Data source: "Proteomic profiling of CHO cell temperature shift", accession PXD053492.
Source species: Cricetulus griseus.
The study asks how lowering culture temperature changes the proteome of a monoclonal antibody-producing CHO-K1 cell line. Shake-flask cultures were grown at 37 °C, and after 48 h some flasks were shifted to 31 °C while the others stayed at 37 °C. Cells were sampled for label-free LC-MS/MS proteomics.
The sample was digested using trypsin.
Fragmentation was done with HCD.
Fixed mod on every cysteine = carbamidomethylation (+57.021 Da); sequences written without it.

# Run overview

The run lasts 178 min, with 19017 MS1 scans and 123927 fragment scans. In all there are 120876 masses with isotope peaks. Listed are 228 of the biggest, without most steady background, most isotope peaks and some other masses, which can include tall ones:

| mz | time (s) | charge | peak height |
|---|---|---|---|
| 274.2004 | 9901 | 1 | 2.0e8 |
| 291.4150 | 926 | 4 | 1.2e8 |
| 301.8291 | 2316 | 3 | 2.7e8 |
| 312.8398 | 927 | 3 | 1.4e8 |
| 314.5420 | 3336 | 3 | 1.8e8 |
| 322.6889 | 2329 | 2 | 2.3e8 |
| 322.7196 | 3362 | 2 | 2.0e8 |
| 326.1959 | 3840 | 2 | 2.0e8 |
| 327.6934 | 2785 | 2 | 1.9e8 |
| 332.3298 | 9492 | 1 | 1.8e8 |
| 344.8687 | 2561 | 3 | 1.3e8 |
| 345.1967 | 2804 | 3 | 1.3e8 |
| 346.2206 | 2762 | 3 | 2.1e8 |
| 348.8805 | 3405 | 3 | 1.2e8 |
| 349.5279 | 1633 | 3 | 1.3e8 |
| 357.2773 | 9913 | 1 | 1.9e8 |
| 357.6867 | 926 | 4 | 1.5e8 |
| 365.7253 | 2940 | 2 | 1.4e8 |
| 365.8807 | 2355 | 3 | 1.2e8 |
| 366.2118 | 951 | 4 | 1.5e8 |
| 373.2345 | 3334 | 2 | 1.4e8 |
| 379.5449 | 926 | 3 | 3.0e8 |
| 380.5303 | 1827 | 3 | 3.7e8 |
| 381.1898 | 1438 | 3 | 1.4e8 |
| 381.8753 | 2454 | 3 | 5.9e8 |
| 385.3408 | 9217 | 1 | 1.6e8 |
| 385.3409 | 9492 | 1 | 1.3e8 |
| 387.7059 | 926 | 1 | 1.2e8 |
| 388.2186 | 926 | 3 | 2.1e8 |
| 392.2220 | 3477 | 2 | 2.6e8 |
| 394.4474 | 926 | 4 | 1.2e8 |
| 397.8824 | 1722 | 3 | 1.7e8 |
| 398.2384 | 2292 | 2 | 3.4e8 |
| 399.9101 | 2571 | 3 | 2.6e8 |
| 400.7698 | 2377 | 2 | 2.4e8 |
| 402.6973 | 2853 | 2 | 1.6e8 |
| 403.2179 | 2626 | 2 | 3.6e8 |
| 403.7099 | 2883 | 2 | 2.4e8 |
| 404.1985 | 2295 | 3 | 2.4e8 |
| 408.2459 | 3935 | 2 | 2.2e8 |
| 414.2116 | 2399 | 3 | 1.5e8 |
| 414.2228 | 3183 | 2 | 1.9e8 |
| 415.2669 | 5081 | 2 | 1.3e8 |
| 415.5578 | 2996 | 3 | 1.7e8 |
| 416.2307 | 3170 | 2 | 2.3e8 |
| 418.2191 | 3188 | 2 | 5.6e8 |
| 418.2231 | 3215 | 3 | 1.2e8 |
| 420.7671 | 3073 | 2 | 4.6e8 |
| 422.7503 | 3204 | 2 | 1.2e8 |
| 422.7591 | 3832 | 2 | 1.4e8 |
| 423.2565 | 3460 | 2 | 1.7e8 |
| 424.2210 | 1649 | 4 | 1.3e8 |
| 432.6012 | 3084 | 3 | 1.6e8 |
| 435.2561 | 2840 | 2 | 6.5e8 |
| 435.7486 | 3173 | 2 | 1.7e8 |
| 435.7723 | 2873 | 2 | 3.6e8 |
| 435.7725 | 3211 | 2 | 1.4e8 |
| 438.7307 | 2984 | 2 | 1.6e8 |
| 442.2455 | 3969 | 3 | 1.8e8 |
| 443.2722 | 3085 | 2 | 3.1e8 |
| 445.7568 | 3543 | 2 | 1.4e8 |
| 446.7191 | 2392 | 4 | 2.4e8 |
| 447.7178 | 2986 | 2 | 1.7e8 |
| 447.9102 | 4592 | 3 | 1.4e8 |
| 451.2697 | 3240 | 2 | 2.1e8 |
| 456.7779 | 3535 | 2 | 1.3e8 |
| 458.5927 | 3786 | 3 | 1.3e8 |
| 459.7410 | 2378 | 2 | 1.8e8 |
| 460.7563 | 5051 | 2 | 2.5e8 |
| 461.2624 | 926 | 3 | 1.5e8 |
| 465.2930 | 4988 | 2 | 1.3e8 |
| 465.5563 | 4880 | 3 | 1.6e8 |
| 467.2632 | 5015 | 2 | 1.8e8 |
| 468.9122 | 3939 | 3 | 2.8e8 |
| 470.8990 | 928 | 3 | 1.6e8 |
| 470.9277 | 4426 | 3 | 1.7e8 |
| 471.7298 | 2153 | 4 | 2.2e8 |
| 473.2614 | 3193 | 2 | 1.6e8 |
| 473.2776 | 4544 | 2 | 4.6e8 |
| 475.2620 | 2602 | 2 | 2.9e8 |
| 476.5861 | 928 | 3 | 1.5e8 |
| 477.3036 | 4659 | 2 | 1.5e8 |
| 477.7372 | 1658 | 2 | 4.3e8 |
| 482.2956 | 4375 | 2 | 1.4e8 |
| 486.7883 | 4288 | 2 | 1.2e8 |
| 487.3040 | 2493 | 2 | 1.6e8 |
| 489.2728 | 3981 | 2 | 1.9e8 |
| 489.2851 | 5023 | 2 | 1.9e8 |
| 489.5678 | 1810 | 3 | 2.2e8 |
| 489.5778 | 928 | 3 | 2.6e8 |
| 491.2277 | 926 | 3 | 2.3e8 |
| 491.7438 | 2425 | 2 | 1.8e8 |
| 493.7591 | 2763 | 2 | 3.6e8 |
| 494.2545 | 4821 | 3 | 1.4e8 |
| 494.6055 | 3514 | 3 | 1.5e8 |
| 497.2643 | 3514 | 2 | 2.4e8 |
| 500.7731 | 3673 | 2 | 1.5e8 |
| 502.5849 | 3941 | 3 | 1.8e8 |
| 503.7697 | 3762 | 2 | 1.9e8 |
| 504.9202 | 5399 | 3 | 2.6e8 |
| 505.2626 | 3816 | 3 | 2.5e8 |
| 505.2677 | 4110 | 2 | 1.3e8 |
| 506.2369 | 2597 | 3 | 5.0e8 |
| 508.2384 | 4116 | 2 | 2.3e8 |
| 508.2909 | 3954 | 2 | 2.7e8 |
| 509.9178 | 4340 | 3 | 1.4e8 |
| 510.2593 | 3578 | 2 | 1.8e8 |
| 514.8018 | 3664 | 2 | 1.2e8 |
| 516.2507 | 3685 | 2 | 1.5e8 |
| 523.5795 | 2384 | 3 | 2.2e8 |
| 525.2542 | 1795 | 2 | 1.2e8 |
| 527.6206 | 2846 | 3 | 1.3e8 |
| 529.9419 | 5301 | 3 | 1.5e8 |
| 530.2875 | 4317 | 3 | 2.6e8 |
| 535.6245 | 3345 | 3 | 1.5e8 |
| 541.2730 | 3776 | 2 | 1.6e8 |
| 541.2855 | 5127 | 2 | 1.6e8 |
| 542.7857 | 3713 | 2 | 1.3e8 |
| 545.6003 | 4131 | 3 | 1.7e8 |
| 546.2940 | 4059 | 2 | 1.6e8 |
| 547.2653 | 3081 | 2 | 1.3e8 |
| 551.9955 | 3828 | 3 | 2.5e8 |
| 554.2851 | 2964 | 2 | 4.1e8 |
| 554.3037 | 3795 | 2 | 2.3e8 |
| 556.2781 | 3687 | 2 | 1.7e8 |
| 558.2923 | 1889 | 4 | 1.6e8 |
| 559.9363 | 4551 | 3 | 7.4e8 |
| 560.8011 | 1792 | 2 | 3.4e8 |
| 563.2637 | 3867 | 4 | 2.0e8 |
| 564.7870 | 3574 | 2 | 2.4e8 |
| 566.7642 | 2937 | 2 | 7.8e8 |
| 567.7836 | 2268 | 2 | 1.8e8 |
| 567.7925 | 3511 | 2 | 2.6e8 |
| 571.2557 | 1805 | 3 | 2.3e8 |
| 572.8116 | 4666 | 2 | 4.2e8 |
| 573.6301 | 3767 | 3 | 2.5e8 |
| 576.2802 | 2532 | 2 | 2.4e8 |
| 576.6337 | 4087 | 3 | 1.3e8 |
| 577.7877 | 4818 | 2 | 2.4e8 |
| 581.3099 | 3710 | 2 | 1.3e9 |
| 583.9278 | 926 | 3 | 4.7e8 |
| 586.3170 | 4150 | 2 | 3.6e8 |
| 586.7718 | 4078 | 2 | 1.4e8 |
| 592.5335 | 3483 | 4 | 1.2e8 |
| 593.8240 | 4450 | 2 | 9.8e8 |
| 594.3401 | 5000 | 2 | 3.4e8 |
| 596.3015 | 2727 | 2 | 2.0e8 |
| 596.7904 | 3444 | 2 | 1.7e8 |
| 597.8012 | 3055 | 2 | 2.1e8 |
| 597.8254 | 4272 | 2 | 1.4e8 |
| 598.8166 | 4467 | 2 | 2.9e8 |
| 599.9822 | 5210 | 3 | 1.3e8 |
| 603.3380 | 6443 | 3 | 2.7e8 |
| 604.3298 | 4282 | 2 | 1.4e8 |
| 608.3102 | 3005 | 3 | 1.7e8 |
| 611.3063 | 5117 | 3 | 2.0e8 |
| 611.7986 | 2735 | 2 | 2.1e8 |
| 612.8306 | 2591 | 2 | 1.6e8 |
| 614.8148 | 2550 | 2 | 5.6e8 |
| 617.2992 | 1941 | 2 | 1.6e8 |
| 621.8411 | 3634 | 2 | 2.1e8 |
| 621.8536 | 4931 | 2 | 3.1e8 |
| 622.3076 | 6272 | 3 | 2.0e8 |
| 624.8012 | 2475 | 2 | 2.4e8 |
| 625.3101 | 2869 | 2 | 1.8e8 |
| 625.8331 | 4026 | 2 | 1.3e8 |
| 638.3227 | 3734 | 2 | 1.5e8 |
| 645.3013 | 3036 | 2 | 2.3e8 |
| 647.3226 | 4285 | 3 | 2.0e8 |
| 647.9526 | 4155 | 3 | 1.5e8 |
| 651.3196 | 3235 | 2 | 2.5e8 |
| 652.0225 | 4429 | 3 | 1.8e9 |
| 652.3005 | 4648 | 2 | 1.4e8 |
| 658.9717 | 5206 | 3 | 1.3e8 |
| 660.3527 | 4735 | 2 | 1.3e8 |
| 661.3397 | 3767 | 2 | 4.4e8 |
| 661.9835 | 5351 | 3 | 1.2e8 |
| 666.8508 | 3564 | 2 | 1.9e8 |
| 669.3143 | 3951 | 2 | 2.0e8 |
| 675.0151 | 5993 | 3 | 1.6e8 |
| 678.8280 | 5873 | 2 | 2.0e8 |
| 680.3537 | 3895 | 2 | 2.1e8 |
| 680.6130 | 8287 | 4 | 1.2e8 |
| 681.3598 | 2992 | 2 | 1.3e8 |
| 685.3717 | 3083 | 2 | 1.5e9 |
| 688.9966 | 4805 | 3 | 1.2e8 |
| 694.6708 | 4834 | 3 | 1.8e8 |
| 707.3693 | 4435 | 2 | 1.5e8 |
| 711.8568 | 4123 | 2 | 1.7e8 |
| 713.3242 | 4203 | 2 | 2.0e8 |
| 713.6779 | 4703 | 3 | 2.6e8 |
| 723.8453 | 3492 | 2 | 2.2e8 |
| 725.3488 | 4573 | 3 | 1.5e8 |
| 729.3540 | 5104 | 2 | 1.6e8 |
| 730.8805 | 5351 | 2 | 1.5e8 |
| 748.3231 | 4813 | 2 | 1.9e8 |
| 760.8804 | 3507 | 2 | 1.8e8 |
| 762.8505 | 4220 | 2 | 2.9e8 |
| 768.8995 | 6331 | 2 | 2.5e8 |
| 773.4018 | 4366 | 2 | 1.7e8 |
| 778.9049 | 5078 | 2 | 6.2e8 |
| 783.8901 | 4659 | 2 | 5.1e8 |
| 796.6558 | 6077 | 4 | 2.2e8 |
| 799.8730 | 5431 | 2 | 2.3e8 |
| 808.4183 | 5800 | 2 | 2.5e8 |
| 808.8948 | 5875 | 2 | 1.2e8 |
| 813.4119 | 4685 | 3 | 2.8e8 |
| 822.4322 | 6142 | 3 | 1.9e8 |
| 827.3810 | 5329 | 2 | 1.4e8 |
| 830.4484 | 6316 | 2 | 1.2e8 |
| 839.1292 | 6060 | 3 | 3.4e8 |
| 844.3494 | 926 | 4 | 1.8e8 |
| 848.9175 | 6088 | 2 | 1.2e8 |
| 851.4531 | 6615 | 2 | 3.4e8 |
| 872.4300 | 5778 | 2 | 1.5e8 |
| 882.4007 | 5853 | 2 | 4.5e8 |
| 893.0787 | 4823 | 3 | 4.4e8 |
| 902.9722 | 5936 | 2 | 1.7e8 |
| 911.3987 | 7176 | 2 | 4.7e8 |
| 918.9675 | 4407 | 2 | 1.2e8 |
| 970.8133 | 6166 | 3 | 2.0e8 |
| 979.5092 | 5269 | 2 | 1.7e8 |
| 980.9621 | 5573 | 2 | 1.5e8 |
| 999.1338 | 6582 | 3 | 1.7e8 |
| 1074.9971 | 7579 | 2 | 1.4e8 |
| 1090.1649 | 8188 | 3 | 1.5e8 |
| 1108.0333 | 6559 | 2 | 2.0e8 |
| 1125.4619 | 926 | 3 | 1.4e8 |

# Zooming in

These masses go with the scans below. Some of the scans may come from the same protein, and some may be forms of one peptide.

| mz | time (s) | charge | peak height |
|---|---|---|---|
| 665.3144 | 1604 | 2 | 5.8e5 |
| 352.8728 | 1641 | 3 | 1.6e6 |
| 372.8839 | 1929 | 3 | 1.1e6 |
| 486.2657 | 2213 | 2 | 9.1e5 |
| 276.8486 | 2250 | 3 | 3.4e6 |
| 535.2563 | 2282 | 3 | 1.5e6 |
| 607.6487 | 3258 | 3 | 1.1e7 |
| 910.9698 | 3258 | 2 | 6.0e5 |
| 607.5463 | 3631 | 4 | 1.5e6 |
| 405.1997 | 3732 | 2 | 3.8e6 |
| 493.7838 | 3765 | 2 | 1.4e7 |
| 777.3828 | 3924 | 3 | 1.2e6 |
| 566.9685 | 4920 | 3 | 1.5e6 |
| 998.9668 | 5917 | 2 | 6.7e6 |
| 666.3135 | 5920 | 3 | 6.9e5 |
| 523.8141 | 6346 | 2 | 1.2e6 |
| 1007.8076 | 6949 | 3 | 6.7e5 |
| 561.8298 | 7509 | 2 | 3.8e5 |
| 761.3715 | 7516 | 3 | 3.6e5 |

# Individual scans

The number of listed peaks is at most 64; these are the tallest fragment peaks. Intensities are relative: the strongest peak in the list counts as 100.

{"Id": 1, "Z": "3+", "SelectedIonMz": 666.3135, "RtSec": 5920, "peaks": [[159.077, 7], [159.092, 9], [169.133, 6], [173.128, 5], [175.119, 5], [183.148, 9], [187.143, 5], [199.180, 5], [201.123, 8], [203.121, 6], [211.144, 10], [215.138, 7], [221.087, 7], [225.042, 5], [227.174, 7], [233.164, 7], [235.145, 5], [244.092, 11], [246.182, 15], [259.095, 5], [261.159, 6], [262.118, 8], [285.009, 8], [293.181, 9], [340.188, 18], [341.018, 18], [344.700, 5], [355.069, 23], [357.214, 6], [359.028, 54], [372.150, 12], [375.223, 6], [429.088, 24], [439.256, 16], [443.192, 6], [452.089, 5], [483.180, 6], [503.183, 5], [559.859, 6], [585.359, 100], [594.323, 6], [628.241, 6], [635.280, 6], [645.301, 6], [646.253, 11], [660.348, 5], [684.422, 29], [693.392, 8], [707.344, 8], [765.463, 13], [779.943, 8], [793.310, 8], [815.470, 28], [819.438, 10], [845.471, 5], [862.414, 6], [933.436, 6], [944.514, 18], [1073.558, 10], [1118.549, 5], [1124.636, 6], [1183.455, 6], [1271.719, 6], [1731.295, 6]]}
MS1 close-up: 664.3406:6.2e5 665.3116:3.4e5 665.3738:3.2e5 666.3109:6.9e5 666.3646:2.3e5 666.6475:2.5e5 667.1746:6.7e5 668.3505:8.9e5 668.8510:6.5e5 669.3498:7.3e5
Fragment ions: 246.182: y2 +VK, 375.223: y3 +E, 585.359: y5 +PI, 293.181: y5++, 684.422: y6 +V, 815.470: y7 +M, 944.514: y8 +E, 1073.558: y9 +E, 372.150: b4, 443.192: b5 +A, 357.214: y3-H2O, 483.180: b6-NH3, 646.253: b7-NH3, 793.310: b8-NH3, 244.092: internal-DAG, 340.188: internal-PIE, 439.256: internal-VPIE
Leading candidate: AANDAGYFNEEMVPIEVK
Match confidence: secure, 99%
Source protein: 3-ketoacyl-CoA thiolase, mitochondrial isoform X2 (Acaa2, A0A8C2LGY3)

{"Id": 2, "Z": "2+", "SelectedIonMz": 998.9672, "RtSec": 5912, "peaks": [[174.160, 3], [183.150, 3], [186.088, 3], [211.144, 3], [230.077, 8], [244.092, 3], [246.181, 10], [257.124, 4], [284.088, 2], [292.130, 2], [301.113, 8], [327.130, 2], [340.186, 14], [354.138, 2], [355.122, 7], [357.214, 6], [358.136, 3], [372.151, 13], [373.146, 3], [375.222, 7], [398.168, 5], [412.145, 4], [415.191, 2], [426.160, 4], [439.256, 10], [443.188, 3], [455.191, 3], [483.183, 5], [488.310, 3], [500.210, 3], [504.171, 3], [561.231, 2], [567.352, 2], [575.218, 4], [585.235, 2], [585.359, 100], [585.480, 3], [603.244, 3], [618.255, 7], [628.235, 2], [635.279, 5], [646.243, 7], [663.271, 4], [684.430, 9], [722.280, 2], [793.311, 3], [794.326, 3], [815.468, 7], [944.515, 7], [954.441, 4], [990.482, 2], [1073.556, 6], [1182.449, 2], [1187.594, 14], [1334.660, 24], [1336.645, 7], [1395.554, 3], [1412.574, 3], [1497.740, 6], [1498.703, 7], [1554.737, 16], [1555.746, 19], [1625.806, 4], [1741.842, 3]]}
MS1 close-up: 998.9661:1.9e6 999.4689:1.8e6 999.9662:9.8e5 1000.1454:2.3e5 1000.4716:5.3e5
Same neutral mass as scan 1, in a different charge state and at about the same time. The peaks in common include that scan's b5, y2, y3, y5, y6, y7, y8 and y9.
Fragment ions: 246.181: y2 +VK, 375.222: y3 +E, 488.310: y4 +I, 585.359: y5 +P, 684.430: y6 +V, 815.468: y7 +M, 944.515: y8 +E, 1073.556: y9 +E, 1187.594: y10 +N, 1334.660: y11 +F, 1497.740: y12 +Y, 1554.737: y13 +G, 1625.806: y14 +A, 257.124: b3 +AAN, 372.151: b4 +D, 443.188: b5 +A, 500.210: b6 +G, 663.271: b7 +Y, 1412.574: b13, 357.214: y3-H2O, 567.352: y5-H2O, 954.441: y17-H2O++, 354.138: b4-H2O, 355.122: b4-NH3, 426.160: b5-NH3, 483.183: b6-NH3, 646.243: b7-NH3, 793.311: b8-NH3, 1395.554: b13-NH3, 415.191: a5, 635.279: a7, 183.150: internal-PI-CO, 186.088: internal-AN, 211.144: internal-PI, 230.077: internal-ND, 244.092: internal-NE, 292.130: internal-AGY, 301.113: internal-AND, 340.186: internal-PIE, 358.136: internal-NDAG, 439.256: internal-VPIE, 1555.746: y13 isotope
Leading candidate: AANDAGYFNEEMVPIEVK
Match confidence: secure, 99%
Source protein: 3-ketoacyl-CoA thiolase, mitochondrial isoform X2 (Acaa2, A0A8C2LGY3)

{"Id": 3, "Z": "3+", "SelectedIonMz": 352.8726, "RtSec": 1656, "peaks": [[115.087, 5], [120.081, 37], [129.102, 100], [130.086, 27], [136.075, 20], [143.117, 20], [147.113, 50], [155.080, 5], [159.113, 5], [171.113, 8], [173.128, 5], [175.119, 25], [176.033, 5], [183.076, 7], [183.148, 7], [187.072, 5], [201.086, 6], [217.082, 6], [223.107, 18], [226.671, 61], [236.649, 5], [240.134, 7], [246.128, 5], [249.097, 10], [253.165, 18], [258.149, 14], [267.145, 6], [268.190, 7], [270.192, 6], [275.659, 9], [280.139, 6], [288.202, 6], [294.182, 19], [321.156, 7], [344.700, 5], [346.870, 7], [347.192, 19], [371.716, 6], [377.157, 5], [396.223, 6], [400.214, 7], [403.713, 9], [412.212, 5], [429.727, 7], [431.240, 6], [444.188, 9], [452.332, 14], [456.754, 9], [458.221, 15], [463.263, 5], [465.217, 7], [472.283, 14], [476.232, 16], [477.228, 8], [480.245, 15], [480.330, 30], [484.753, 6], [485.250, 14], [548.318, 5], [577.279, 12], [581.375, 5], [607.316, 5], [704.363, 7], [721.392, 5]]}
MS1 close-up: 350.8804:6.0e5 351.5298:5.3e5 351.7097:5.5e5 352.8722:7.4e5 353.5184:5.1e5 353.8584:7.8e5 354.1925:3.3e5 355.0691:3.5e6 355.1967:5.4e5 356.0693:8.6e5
Fragment ions: 147.113: y1 +K, 347.192: y3 +AE, 476.232: y4 +E, 577.279: y5 +T, 270.192: b2 +IR, 480.330: b4 +PL, 581.375: b5 +T, 129.102: y1-H2O, 130.086: y1-NH3, 458.221: y4-H2O, 280.139: y5-H2O++, 463.263: y8-H2O++, 253.165: b2-NH3, 175.119: b3-H2O++, 452.332: a4, 346.870: precursor-H2O+++
Leading candidate: IRPLTEAEK
Match confidence: secure, 99%
Source protein: Nucleolar complex protein 3 homolog (NOC3L, Q91Y26)

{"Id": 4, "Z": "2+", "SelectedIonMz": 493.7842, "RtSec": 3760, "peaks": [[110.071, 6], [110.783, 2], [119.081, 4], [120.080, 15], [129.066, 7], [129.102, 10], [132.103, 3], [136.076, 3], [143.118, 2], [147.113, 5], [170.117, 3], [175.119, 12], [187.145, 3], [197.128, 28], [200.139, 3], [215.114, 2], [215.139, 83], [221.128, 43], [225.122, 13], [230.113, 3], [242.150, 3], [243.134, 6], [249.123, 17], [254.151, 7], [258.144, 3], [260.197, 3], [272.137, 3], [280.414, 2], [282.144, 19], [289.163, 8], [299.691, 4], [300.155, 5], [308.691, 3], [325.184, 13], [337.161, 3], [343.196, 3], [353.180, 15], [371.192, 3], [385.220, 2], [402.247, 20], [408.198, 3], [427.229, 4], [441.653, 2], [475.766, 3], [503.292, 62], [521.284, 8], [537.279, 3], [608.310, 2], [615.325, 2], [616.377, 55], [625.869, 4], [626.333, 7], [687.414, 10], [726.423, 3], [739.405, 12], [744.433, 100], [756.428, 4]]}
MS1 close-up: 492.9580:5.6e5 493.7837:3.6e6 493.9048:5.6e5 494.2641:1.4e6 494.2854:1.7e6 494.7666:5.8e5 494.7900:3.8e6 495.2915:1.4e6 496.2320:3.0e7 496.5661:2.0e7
Fragment ions: 175.119: y1 +R, 289.163: y2 +N, 402.247: y3 +L, 503.292: y4 +T, 616.377: y5 +L, 308.691: y5++, 687.414: y6 +A, 744.433: y7 +G, 243.134: b2 +EI, 300.155: b3 +G, 371.192: b4 +A, 272.137: y2-NH3, 385.220: y3-NH3, 726.423: y7-H2O, 225.122: b2-H2O, 282.144: b3-H2O, 353.180: b4-H2O, 215.139: a2, 343.196: a4, 129.066: internal-GA, 242.150: internal-IGA
Leading candidate: EIGALTLNR
Match confidence: secure, 99%
Source protein: 3-ketoacyl-CoA thiolase, mitochondrial isoform X2 (Acaa2, A0A8C2LGY3)

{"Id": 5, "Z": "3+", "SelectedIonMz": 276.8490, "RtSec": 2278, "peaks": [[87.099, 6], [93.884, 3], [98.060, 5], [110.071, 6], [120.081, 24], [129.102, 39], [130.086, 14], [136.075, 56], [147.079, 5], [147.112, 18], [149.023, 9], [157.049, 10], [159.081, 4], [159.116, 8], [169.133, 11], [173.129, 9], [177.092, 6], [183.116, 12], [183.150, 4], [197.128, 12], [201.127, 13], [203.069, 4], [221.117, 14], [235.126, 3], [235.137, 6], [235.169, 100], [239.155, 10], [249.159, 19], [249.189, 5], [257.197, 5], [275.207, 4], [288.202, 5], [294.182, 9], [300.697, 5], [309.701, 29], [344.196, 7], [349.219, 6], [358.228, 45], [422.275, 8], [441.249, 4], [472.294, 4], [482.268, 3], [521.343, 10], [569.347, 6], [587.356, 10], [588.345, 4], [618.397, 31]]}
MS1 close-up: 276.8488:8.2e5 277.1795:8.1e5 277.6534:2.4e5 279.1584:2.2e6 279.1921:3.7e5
Fragment ions: 147.112: y1 +K, 275.207: y2 +K, 422.275: y3 +F, 521.343: y4 +V, 618.397: y5 +P, 309.701: y5++, 358.228: y6++ +P, 239.155: y6+++, 129.102: y1-H2O, 130.086: y1-NH3, 257.197: y2-H2O, 183.150: a2, 294.182: internal-PPV, 344.196: internal-PVF, 441.249: internal-PPVF, 472.294: internal-PVFK, 569.347: internal-PPVFK, 120.081: immonium F
Leading candidate: LPPVFKK
Match confidence: secure, 99%
Source protein: 3-ketoacyl-CoA thiolase, mitochondrial isoform X2 (Acaa2, A0A8C2LGY3)

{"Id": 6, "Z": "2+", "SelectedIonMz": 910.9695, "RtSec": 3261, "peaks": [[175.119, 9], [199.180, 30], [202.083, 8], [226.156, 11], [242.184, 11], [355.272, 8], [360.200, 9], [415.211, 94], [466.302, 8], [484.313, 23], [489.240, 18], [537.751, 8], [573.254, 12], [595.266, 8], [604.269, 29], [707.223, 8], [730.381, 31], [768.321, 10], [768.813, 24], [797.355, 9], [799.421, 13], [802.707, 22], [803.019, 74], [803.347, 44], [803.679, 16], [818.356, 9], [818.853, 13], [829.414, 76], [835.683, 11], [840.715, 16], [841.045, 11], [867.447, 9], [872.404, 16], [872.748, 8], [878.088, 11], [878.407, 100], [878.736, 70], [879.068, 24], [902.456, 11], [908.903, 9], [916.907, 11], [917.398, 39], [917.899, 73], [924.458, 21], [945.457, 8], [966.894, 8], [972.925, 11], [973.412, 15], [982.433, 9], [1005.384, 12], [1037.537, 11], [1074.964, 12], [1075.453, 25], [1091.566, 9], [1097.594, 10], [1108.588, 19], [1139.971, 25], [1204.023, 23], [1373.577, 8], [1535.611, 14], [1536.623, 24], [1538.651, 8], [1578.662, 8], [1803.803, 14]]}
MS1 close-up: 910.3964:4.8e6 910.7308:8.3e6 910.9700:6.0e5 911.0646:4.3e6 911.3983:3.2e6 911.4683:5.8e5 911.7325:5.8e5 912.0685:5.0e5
Fragment ions: 175.119: y1 +R, 730.381: y8, 867.447: y9 +H, 924.458: y10 +G, 1037.537: y11 +L, 1108.588: y12 +A, 202.083: b2 +SN, 1091.566: b12, 902.456: precursor-NH3++
Leading candidate: SNVNGGAIALGHPLGGSGSR
Match confidence: probable, 90%
Source protein: 3-ketoacyl-CoA thiolase, mitochondrial isoform X2 (Acaa2, A0A8C2LGY3)

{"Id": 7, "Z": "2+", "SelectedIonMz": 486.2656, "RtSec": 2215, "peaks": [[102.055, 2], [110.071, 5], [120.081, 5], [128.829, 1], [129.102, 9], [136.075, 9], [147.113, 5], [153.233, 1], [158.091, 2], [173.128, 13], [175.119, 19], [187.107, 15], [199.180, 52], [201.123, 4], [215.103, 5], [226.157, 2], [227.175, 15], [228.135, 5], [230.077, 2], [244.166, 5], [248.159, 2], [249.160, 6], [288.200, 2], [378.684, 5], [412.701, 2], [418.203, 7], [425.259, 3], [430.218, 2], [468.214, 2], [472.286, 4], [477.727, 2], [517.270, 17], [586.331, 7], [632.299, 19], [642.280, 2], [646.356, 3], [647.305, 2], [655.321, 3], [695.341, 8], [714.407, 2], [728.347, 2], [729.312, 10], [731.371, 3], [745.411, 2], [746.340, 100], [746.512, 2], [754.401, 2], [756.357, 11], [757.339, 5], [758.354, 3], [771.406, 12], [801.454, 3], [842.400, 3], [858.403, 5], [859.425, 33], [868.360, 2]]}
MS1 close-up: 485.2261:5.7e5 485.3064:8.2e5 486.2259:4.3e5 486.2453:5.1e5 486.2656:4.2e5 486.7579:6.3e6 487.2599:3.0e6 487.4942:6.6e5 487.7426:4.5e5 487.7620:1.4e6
Fragment ions: 175.119: y1 +R, 288.200: y2 +L, 472.286: y4 +PS, 586.331: y5 +N, 771.406: y7 +GQ, 201.123: b2 +SL, 158.091: y1-NH3, 228.135: y4-NH3++, 173.128: a2
Leading candidate: SLGQNPSLR
Match confidence: probable, 90%
Source protein: Semaphorin-3B (Sema3b, G3H8C9)
Probable co-eluting peptide: ILNDVQDR (2+, m/z 486.76): 227.175: b2, 418.203: y3, 517.270: y4, 632.299: y5, 746.340: y6, 859.425: y7

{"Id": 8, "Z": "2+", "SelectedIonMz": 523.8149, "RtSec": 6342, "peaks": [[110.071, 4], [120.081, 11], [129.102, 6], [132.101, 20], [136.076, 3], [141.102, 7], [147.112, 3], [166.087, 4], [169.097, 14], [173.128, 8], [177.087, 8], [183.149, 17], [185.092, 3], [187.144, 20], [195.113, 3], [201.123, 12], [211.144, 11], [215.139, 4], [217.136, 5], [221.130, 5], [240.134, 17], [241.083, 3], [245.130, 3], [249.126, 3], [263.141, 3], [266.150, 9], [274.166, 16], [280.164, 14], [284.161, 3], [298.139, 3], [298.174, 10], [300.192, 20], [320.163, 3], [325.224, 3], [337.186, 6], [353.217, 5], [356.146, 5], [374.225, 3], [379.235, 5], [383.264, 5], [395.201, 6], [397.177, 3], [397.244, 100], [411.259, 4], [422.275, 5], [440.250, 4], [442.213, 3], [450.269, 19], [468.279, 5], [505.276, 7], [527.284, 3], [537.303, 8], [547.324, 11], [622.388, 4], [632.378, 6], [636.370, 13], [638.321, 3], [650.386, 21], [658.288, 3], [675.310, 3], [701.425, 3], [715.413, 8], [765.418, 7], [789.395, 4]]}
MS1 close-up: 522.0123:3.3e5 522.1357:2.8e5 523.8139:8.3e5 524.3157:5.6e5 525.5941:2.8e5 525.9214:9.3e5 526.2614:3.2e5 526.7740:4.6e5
Fragment ions: 132.101: y1 +L, 300.192: y3 +PA, 397.244: y4 +P, 468.279: y5 +A, 636.370: y7 +PA, 201.123: b2 +LS, 298.174: b3 +P, 411.259: b4 +L, 650.386: b7 +PAA, 379.235: y4-H2O, 280.164: b3-H2O, 632.378: b7-H2O, 173.128: a2, 383.264: a4, 622.388: a7, 141.102: internal-PA-CO, 169.097: internal-PA, 183.149: internal-PL-CO, 185.092: internal-SP, 195.113: internal-PP, 211.144: internal-PL, 240.134: internal-PAA, 266.150: internal-APP, 337.186: internal-PAAP, 353.217: internal-LPAA, 450.269: internal-PLPAA, 505.276: internal-PAAPPA, 547.324: internal-PLPAAP
Leading candidate: LSPLPAAPPAL
Match confidence: secure, 99%
Source protein: Transducin beta-like protein 3 (Tbl3, A0A8C2MXF5)

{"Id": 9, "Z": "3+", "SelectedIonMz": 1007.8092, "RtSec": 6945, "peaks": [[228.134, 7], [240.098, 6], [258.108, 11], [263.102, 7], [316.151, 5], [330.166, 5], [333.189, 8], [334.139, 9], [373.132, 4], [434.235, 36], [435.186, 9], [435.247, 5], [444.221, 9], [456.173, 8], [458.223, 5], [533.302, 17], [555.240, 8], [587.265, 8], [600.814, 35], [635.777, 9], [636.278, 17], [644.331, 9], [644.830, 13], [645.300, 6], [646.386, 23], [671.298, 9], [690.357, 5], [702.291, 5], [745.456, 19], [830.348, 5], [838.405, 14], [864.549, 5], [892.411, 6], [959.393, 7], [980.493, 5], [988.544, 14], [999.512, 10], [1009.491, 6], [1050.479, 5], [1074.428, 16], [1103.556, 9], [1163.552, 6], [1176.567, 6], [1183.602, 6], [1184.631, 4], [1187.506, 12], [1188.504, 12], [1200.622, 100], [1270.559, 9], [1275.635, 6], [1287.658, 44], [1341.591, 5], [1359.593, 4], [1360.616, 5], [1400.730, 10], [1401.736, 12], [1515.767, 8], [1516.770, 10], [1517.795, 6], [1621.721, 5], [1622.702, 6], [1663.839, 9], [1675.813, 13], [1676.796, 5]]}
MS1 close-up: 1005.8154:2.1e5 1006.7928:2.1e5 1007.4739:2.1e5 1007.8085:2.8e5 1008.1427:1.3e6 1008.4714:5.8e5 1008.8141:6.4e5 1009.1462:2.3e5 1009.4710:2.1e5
Fragment ions: 333.189: y3 +ASR, 434.235: y4 +T, 533.302: y5 +V, 646.386: y6 +L, 745.456: y7 +V, 988.544: y9 +NE, 1103.556: y10 +D, 1200.622: y11 +P, 600.814: y11++, 1287.658: y12 +S, 644.331: y12++, 1400.730: y13 +L, 1515.767: y14 +D, 330.166: b3 +SLE, 458.223: b4 +Q, 587.265: b5 +E, 702.291: b6 +D, 830.348: b7 +Q, 959.393: b8 +E, 1074.428: b9 +D, 1187.506: b10 +I, 1359.593: b12 +TA, 1183.602: y11-NH3, 1270.559: b11-H2O, 1341.591: b12-H2O, 240.098: internal-EQ-H2O, 258.108: internal-EQ, 263.102: internal-FD, 316.151: internal-DLS, 334.139: internal-AFD, 373.132: internal-QED, 435.186: internal-TAFD, 456.173: internal-PDNE, 555.240: internal-PDNEV, 644.830: y12++ isotope, 1188.504: b10 isotope, 1401.736: y13 isotope, 1516.770: y14 isotope
Leading candidate: SLEQEDQEDITAFDLSPDNEVLVTASR
Match confidence: secure, 99%
Source protein: Transducin beta-like protein 3 (Tbl3, A0A8C2MXF5)

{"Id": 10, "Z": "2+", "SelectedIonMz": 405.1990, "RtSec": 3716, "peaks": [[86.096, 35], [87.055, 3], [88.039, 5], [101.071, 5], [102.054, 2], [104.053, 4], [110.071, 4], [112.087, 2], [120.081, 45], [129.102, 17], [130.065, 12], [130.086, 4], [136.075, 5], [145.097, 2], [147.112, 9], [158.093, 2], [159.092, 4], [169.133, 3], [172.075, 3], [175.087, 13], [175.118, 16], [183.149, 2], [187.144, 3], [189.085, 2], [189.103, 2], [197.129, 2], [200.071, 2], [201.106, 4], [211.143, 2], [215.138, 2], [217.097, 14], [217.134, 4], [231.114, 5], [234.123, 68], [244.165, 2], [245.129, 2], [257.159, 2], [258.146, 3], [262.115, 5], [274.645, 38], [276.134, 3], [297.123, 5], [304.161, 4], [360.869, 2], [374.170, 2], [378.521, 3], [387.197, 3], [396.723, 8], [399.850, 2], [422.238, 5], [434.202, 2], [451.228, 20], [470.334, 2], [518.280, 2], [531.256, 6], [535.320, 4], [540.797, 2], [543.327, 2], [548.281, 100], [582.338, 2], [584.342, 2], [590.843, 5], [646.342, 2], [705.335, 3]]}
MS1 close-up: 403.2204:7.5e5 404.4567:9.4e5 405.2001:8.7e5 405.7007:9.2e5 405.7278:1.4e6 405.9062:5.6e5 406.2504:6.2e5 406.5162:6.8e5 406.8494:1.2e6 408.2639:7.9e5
Fragment ions: none made
Leading candidate: unassigned

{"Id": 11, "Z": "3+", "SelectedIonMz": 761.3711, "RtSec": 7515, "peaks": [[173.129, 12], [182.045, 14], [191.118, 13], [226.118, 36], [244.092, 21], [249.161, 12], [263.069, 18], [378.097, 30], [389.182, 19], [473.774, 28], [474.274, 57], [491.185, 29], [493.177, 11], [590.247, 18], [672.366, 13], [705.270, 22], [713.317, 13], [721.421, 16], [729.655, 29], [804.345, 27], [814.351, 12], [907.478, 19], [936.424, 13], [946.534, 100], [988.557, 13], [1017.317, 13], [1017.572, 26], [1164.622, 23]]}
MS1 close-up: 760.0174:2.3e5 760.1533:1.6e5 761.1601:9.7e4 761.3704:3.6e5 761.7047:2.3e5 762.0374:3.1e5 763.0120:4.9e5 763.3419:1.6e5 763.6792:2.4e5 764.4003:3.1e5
Fragment ions: 721.421: y6, 946.534: y8 +PQ, 473.774: y8++, 1017.572: y9 +A, 1164.622: y10 +F, 263.069: b2 +DM(+15.99), 378.097: b3 +D, 491.185: b4 +L, 590.247: b5 +V, 705.270: b6 +D, 804.345: b7 +V, 226.118: internal-PQ, 244.092: internal-NE, 389.182: internal-PQY, 672.366: internal-PQYLAV
Leading candidate: DM(+15.99)DLVDVNEAFAPQYLAVQK
Match confidence: secure, 99%
Source protein: 3-ketoacyl-CoA thiolase, mitochondrial isoform X2 (Acaa2, A0A8C2LGY3)

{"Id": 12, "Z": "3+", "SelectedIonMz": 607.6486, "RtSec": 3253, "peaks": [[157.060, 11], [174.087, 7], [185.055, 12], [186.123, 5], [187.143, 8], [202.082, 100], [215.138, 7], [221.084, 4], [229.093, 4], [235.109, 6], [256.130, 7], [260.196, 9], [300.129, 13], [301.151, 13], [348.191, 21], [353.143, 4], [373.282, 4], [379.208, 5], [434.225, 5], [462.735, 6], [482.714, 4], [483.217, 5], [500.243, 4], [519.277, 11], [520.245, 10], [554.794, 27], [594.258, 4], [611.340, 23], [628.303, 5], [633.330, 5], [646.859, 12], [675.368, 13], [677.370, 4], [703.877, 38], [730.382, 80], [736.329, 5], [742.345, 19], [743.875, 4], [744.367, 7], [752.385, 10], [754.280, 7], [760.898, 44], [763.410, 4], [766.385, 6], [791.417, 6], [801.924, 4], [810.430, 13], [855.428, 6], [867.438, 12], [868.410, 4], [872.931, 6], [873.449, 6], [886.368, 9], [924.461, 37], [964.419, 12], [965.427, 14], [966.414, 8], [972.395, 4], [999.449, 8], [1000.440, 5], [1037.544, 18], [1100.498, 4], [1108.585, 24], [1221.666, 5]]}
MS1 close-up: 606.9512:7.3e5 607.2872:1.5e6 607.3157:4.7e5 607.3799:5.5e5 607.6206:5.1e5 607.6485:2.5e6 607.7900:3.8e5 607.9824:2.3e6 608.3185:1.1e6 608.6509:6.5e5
Same neutral mass as scan 6, in a different charge state and at about the same time. Recurring here: scan 6's b2, y8, y9, y10, y11 and y12.
Fragment ions: 520.245: y6, 633.330: y7 +L, 730.382: y8 +P, 867.438: y9 +H, 434.225: y9++, 924.461: y10 +G, 462.735: y10++, 1037.544: y11 +L, 519.277: y11++, 1108.585: y12 +A, 554.794: y12++, 1221.666: y13 +I, 611.340: y13++, 646.859: y14++ +A, 675.368: y15++ +G, 703.877: y16++ +G, 760.898: y17++ +N, 810.430: y18++ +V, 202.082: b2 +SN, 301.151: b3 +V, 752.385: y17-NH3++, 801.924: y18-NH3++, 185.055: b2-NH3, 766.385: b9-H2O, 174.087: a2, 229.093: internal-NGG, 300.129: internal-NGGA, 379.208: internal-ALGH
Leading candidate: SNVNGGAIALGHPLGGSGSR
Match confidence: secure, 99%
Source protein: 3-ketoacyl-CoA thiolase, mitochondrial isoform X2 (Acaa2, A0A8C2LGY3)
Probable co-eluting peptide: DRVEQNLPLCGTECK (3+, m/z 606.95): 500.243: b4, 628.303: b5, 742.345: b6, 754.280: y6, 855.428: b7, 964.419: y8

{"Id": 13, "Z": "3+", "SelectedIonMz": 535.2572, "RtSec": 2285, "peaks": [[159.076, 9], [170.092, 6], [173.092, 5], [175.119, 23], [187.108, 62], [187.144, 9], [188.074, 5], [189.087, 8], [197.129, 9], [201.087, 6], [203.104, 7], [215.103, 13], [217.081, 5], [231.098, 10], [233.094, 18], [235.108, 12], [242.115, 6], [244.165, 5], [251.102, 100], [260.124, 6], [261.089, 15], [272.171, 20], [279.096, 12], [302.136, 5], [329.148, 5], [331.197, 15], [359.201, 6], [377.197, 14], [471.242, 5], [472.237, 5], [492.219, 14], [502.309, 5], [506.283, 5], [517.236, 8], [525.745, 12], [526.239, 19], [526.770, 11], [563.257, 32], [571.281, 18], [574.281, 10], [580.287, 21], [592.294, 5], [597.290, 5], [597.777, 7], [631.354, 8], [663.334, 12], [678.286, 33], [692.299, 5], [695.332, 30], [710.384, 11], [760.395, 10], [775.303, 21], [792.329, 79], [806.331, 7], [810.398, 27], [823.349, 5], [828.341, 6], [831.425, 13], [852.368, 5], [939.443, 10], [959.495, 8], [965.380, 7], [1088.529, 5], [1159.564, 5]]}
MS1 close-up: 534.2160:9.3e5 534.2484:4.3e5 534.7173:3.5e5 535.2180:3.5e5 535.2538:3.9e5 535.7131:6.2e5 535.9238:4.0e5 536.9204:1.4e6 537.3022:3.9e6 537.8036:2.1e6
Fragment ions: 175.119: y1 +R, 502.309: y4 +QAK, 631.354: y5 +E, 760.395: y6 +E, 831.425: y7 +A, 959.495: y8 +Q, 1088.529: y9 +E, 1159.564: y10 +A, 580.287: y10++, 695.332: y12++ +TE, 215.103: b2 +DV, 471.242: y8-H2O++, 571.281: y10-H2O++, 187.108: a2, 302.136: internal-TEA
Leading candidate: DVTEAEQAEEQAKR
Match confidence: secure, 99%
Source protein: Transducin beta-like protein 3 (Tbl3, A0A8C2MXF5)
Probable co-eluting peptide: DYNDADMAR (2+, m/z 535.71): 279.096: b2, 377.197: y3, 492.219: y4, 563.257: y5, 678.286: y6, 792.329: y7

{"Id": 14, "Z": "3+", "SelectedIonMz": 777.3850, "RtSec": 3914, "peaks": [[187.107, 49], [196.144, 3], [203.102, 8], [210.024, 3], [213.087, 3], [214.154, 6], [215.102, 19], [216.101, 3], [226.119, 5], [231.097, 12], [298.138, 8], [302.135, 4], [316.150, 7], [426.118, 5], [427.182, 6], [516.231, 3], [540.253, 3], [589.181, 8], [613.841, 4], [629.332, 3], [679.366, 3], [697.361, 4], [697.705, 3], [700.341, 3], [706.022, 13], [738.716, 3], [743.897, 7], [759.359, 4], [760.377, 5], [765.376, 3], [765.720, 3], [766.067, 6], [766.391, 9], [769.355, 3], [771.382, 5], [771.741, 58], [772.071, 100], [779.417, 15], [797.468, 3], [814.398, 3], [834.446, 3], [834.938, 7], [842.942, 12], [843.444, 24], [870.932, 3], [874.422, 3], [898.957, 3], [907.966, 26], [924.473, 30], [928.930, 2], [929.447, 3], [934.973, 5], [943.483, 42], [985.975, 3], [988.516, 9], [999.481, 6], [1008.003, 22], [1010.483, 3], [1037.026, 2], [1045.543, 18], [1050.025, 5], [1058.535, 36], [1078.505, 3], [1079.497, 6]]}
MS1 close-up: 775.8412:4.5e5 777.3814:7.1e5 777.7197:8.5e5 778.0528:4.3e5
Relative to scan 13, the neutral mass is about 726.38 Da heavier. Recurring here: that scan's b2. Shifted by that mass, divided by the ion's charge: that scan's y10++ to 943.483 (y16++ here), y12++ to 1058.535 (y18++ here).
Fragment ions: 743.897: y12++, 779.417: y13++ +A, 843.444: y14++ +Q, 907.966: y15++ +E, 943.483: y16++ +A, 1008.003: y17++ +E, 1058.535: y18++ +T, 706.022: y18+++, 215.102: b2 +DV, 316.150: b3 +T, 516.231: b5 +EA, 834.446: y14-H2O++, 834.938: y14-NH3++, 898.957: y15-H2O++, 934.973: y16-NH3++, 999.481: y17-NH3++, 1050.025: y18-NH3++, 298.138: b3-H2O, 427.182: b4-H2O, 187.107: a2, 771.382: precursor-H2O+++, 203.102: internal-TE-CO, 213.087: internal-TE-H2O, 231.097: internal-TE, 302.135: internal-TEA
Leading candidate: DVTEAEQAEEQAKREEQVIK
Match confidence: probable, 90%
Source protein: Transducin beta-like protein 3 (Tbl3, A0A8C2MXF5)

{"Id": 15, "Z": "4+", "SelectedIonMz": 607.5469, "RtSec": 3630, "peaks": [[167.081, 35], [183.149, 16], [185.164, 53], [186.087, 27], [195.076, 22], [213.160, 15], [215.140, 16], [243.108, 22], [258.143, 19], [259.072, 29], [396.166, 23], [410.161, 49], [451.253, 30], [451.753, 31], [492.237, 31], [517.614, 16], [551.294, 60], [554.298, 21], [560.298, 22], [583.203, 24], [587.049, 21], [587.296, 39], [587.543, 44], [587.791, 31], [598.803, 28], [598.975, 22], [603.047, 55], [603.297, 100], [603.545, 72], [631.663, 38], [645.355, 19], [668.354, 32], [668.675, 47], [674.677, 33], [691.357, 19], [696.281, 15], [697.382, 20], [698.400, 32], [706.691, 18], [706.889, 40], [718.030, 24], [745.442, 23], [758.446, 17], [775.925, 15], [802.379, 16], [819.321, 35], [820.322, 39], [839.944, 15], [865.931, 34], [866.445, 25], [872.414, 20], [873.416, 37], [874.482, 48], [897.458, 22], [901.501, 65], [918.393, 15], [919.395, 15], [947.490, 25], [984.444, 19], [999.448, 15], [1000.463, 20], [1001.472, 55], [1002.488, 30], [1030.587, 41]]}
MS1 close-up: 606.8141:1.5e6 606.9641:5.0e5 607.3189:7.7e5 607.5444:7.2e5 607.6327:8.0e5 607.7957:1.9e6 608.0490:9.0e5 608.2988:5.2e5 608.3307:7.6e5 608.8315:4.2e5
Fragment ions: 645.355: y5, 706.889: y12++, 839.944: y14++ +EH, 560.298: y14+++, 897.458: y15++ +D, 631.663: y16+++ +V, 718.030: y18+++ +MQ, 258.143: y2-NH3, 259.072: b2-NH3, 603.047: precursor-H2O++++, 603.297: precursor-NH3++++, 603.545: precursor-NH3++++ isotope
Leading candidate: QM(+15.99)MQVDEHARPQTTLEQLQK
Match confidence: uncertain, 60%
Other contenders: QMM(+15.99)QVDEHARPQTTLEQLQK [outside chance, 30%]
The doubt is over which residue is modified.
Source protein: 3-ketoacyl-CoA thiolase, mitochondrial isoform X2 (Acaa2, A0A8C2LGY3)

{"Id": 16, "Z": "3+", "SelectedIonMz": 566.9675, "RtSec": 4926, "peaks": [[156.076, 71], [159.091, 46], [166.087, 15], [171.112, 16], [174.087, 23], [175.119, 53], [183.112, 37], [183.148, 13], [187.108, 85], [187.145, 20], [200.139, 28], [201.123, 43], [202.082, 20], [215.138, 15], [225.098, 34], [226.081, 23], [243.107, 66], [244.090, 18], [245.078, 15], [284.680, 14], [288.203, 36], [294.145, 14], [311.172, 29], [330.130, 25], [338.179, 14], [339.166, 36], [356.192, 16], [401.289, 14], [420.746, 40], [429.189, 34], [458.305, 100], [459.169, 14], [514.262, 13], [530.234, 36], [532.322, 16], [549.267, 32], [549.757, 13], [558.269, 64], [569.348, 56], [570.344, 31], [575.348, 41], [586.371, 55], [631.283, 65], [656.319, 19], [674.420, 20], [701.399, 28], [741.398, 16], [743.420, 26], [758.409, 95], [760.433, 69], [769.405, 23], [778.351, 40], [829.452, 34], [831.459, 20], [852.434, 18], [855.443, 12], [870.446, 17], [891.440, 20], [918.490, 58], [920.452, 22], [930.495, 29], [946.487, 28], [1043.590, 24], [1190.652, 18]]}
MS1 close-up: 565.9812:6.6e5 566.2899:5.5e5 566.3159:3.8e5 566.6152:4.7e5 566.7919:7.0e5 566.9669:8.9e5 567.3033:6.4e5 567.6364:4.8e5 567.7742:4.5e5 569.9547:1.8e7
Fragment ions: 175.119: y1 +R, 288.203: y2 +L, 401.289: y3 +I, 458.305: y4 +G, 586.371: y5 +Q, 701.399: y6 +D, 758.409: y7 +G, 829.452: y8 +A, 930.495: y9 +T, 1043.590: y10 +L, 1190.652: y11 +F, 202.082: b2 +NS, 656.319: b6, 769.405: b7 +L, 870.446: b8 +T, 569.348: y5-NH3, 741.398: y7-NH3, 852.434: b8-H2O, 174.087: a2, 244.090: internal-AGD
Leading candidate: NSGLHFLTAGDQGILR
Match confidence: secure, 99%
Source protein: Transducin beta-like protein 3 (Tbl3, A0A8C2MXF5)

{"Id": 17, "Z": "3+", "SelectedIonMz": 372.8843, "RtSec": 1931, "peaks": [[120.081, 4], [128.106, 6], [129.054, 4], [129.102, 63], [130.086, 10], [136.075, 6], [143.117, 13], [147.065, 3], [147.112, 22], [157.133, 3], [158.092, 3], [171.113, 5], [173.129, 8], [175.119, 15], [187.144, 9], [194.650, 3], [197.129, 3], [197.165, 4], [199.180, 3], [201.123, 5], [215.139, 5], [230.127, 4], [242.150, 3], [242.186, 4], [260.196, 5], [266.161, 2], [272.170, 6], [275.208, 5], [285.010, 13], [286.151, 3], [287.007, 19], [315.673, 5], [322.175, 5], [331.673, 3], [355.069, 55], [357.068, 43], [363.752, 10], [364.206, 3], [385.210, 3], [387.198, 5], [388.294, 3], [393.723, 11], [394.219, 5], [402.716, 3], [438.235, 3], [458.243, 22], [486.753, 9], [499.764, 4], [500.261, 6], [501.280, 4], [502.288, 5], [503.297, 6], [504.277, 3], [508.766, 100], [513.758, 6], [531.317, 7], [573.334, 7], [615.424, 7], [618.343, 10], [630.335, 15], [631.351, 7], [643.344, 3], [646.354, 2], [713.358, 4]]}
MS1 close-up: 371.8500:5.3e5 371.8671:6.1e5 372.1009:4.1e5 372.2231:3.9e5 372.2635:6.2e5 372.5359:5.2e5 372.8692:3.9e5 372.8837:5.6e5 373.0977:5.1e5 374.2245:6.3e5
Fragment ions: 175.119: y1 +R, 504.277: y4 +ESL, 402.716: y8++, 438.235: y9++ +A, 502.288: y10++ +K, 242.186: b2 +LK, 158.092: y1-NH3
Leading candidate: LKAGGSVESLR
Match confidence: outside chance, 35%
Other contenders: LKDRSQELK [outside chance, 10%]
The fragments do not clearly separate these candidates.
Source protein: SAM and SH3 domain-containing protein 1 (LOC100763181, A0A9J7JDN0), if the peptide is right

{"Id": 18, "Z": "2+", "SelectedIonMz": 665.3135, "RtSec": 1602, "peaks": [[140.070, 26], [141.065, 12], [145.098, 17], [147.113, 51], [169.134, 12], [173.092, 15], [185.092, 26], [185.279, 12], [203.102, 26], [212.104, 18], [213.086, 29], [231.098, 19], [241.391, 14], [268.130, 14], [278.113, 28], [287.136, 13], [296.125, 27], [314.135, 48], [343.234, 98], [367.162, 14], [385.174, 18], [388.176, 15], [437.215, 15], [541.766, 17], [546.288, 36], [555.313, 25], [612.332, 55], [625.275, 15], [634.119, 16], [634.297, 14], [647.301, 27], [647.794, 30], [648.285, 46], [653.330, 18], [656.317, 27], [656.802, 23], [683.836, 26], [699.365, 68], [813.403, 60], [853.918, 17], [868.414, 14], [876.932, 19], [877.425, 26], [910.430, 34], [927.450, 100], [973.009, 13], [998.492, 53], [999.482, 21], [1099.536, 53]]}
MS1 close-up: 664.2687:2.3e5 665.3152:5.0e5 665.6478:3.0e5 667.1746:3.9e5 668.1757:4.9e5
Fragment ions: 147.113: y1 +K, 343.234: y3 +PV, 555.313: y5 +PD, 612.332: y6 +G, 699.365: y7 +S, 813.403: y8 +N, 927.450: y9 +N, 998.492: y10 +A, 1099.536: y11 +T, 231.098: b2 +ET, 910.430: y9-NH3, 541.766: y11-NH3++, 213.086: b2-H2O, 314.135: b3-H2O, 385.174: b4-H2O, 203.102: a2, 656.317: precursor-H2O++, 656.802: precursor-NH3++, 145.098: internal-TA-CO, 173.092: internal-TA, 287.136: internal-TAN, 367.162: internal-GPDP
Leading candidate: ETTANNSGPDPVK
Match confidence: secure, 99%
Source protein: MAP7 domain-containing protein 1 isoform X2 (Map7d1, A0A9J7FCK6)

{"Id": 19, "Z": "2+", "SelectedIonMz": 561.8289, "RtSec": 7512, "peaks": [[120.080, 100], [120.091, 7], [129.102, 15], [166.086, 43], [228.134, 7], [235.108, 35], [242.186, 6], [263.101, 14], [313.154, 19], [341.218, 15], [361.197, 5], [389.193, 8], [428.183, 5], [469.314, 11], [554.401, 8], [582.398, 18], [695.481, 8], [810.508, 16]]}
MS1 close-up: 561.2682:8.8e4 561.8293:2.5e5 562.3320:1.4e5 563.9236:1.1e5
Fragment ions: 166.086: y1 +F, 313.154: y2 +F, 428.183: y3 +D, 242.186: b2 +LK, 469.314: b4 +NL, 582.398: b5 +L, 695.481: b6 +I, 810.508: b7 +D, 554.401: a5, 228.134: internal-NL, 235.108: internal-DF-CO, 263.101: internal-DF, 341.218: internal-NLL, 120.080: immonium F
Leading candidate: LKNLLIDFF
Match confidence: secure, 99%
Source protein: Ribosome production factor 2 homolog (Rpf2, A0A8C2LMJ4)

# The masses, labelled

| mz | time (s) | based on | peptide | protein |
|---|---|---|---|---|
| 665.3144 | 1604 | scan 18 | ETTANNSGPDPVK | Map7d1 |
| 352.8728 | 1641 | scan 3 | IRPLTEAEK | NOC3L |
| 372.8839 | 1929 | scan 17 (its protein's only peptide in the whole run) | LKAGGSVESLR (only a guess) | SAM and SH3 domain-containing protein 1 (A0A9J7JDN0), if the peptide is right (rests on one peptide) |
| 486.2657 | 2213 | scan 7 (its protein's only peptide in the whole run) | SLGQNPSLR | Sema3b (rests on one peptide) |
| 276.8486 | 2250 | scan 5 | LPPVFKK | Acaa2 |
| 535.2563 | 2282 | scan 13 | DVTEAEQAEEQAKR | Tbl3 |
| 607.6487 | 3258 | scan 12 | SNVNGGAIALGHPLGGSGSR | Acaa2 |
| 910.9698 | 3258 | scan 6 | SNVNGGAIALGHPLGGSGSR | Acaa2 |
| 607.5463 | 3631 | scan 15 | QM(+15.99)MQVDEHARPQTTLEQLQK (site uncertain) | Acaa2 |
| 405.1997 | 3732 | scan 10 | unlabelled | - |
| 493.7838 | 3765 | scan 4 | EIGALTLNR | Acaa2 |
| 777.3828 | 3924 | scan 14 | DVTEAEQAEEQAKREEQVIK | Tbl3 |
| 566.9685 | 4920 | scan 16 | NSGLHFLTAGDQGILR | Tbl3 |
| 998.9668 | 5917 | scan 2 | AANDAGYFNEEMVPIEVK | Acaa2 |
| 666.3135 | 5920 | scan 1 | AANDAGYFNEEMVPIEVK | Acaa2 |
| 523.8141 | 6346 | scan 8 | LSPLPAAPPAL | Tbl3 |
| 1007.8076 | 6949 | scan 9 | SLEQEDQEDITAFDLSPDNEVLVTASR | Tbl3 |
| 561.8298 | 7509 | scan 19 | LKNLLIDFF | Rpf2 |
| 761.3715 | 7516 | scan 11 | DM(+15.99)DLVDVNEAFAPQYLAVQK | Acaa2 |

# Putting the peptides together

- Scans 1, 2, 4, 5, 6, 11, 12 and 15: 6 peptides of 3-ketoacyl-CoA thiolase, mitochondrial isoform X2 (Acaa2, A0A8C2LGY3). These scans cover residues 82-90, 192-209, 215-241, 313-332 and 341-360 of its 397 residues.
- Scans 8, 9, 13, 14 and 16: 5 peptides of Transducin beta-like protein 3 (Tbl3, A0A8C2MXF5). These scans cover residues 60-86, 257-272, 634-653 and 790-800 of its 800 residues.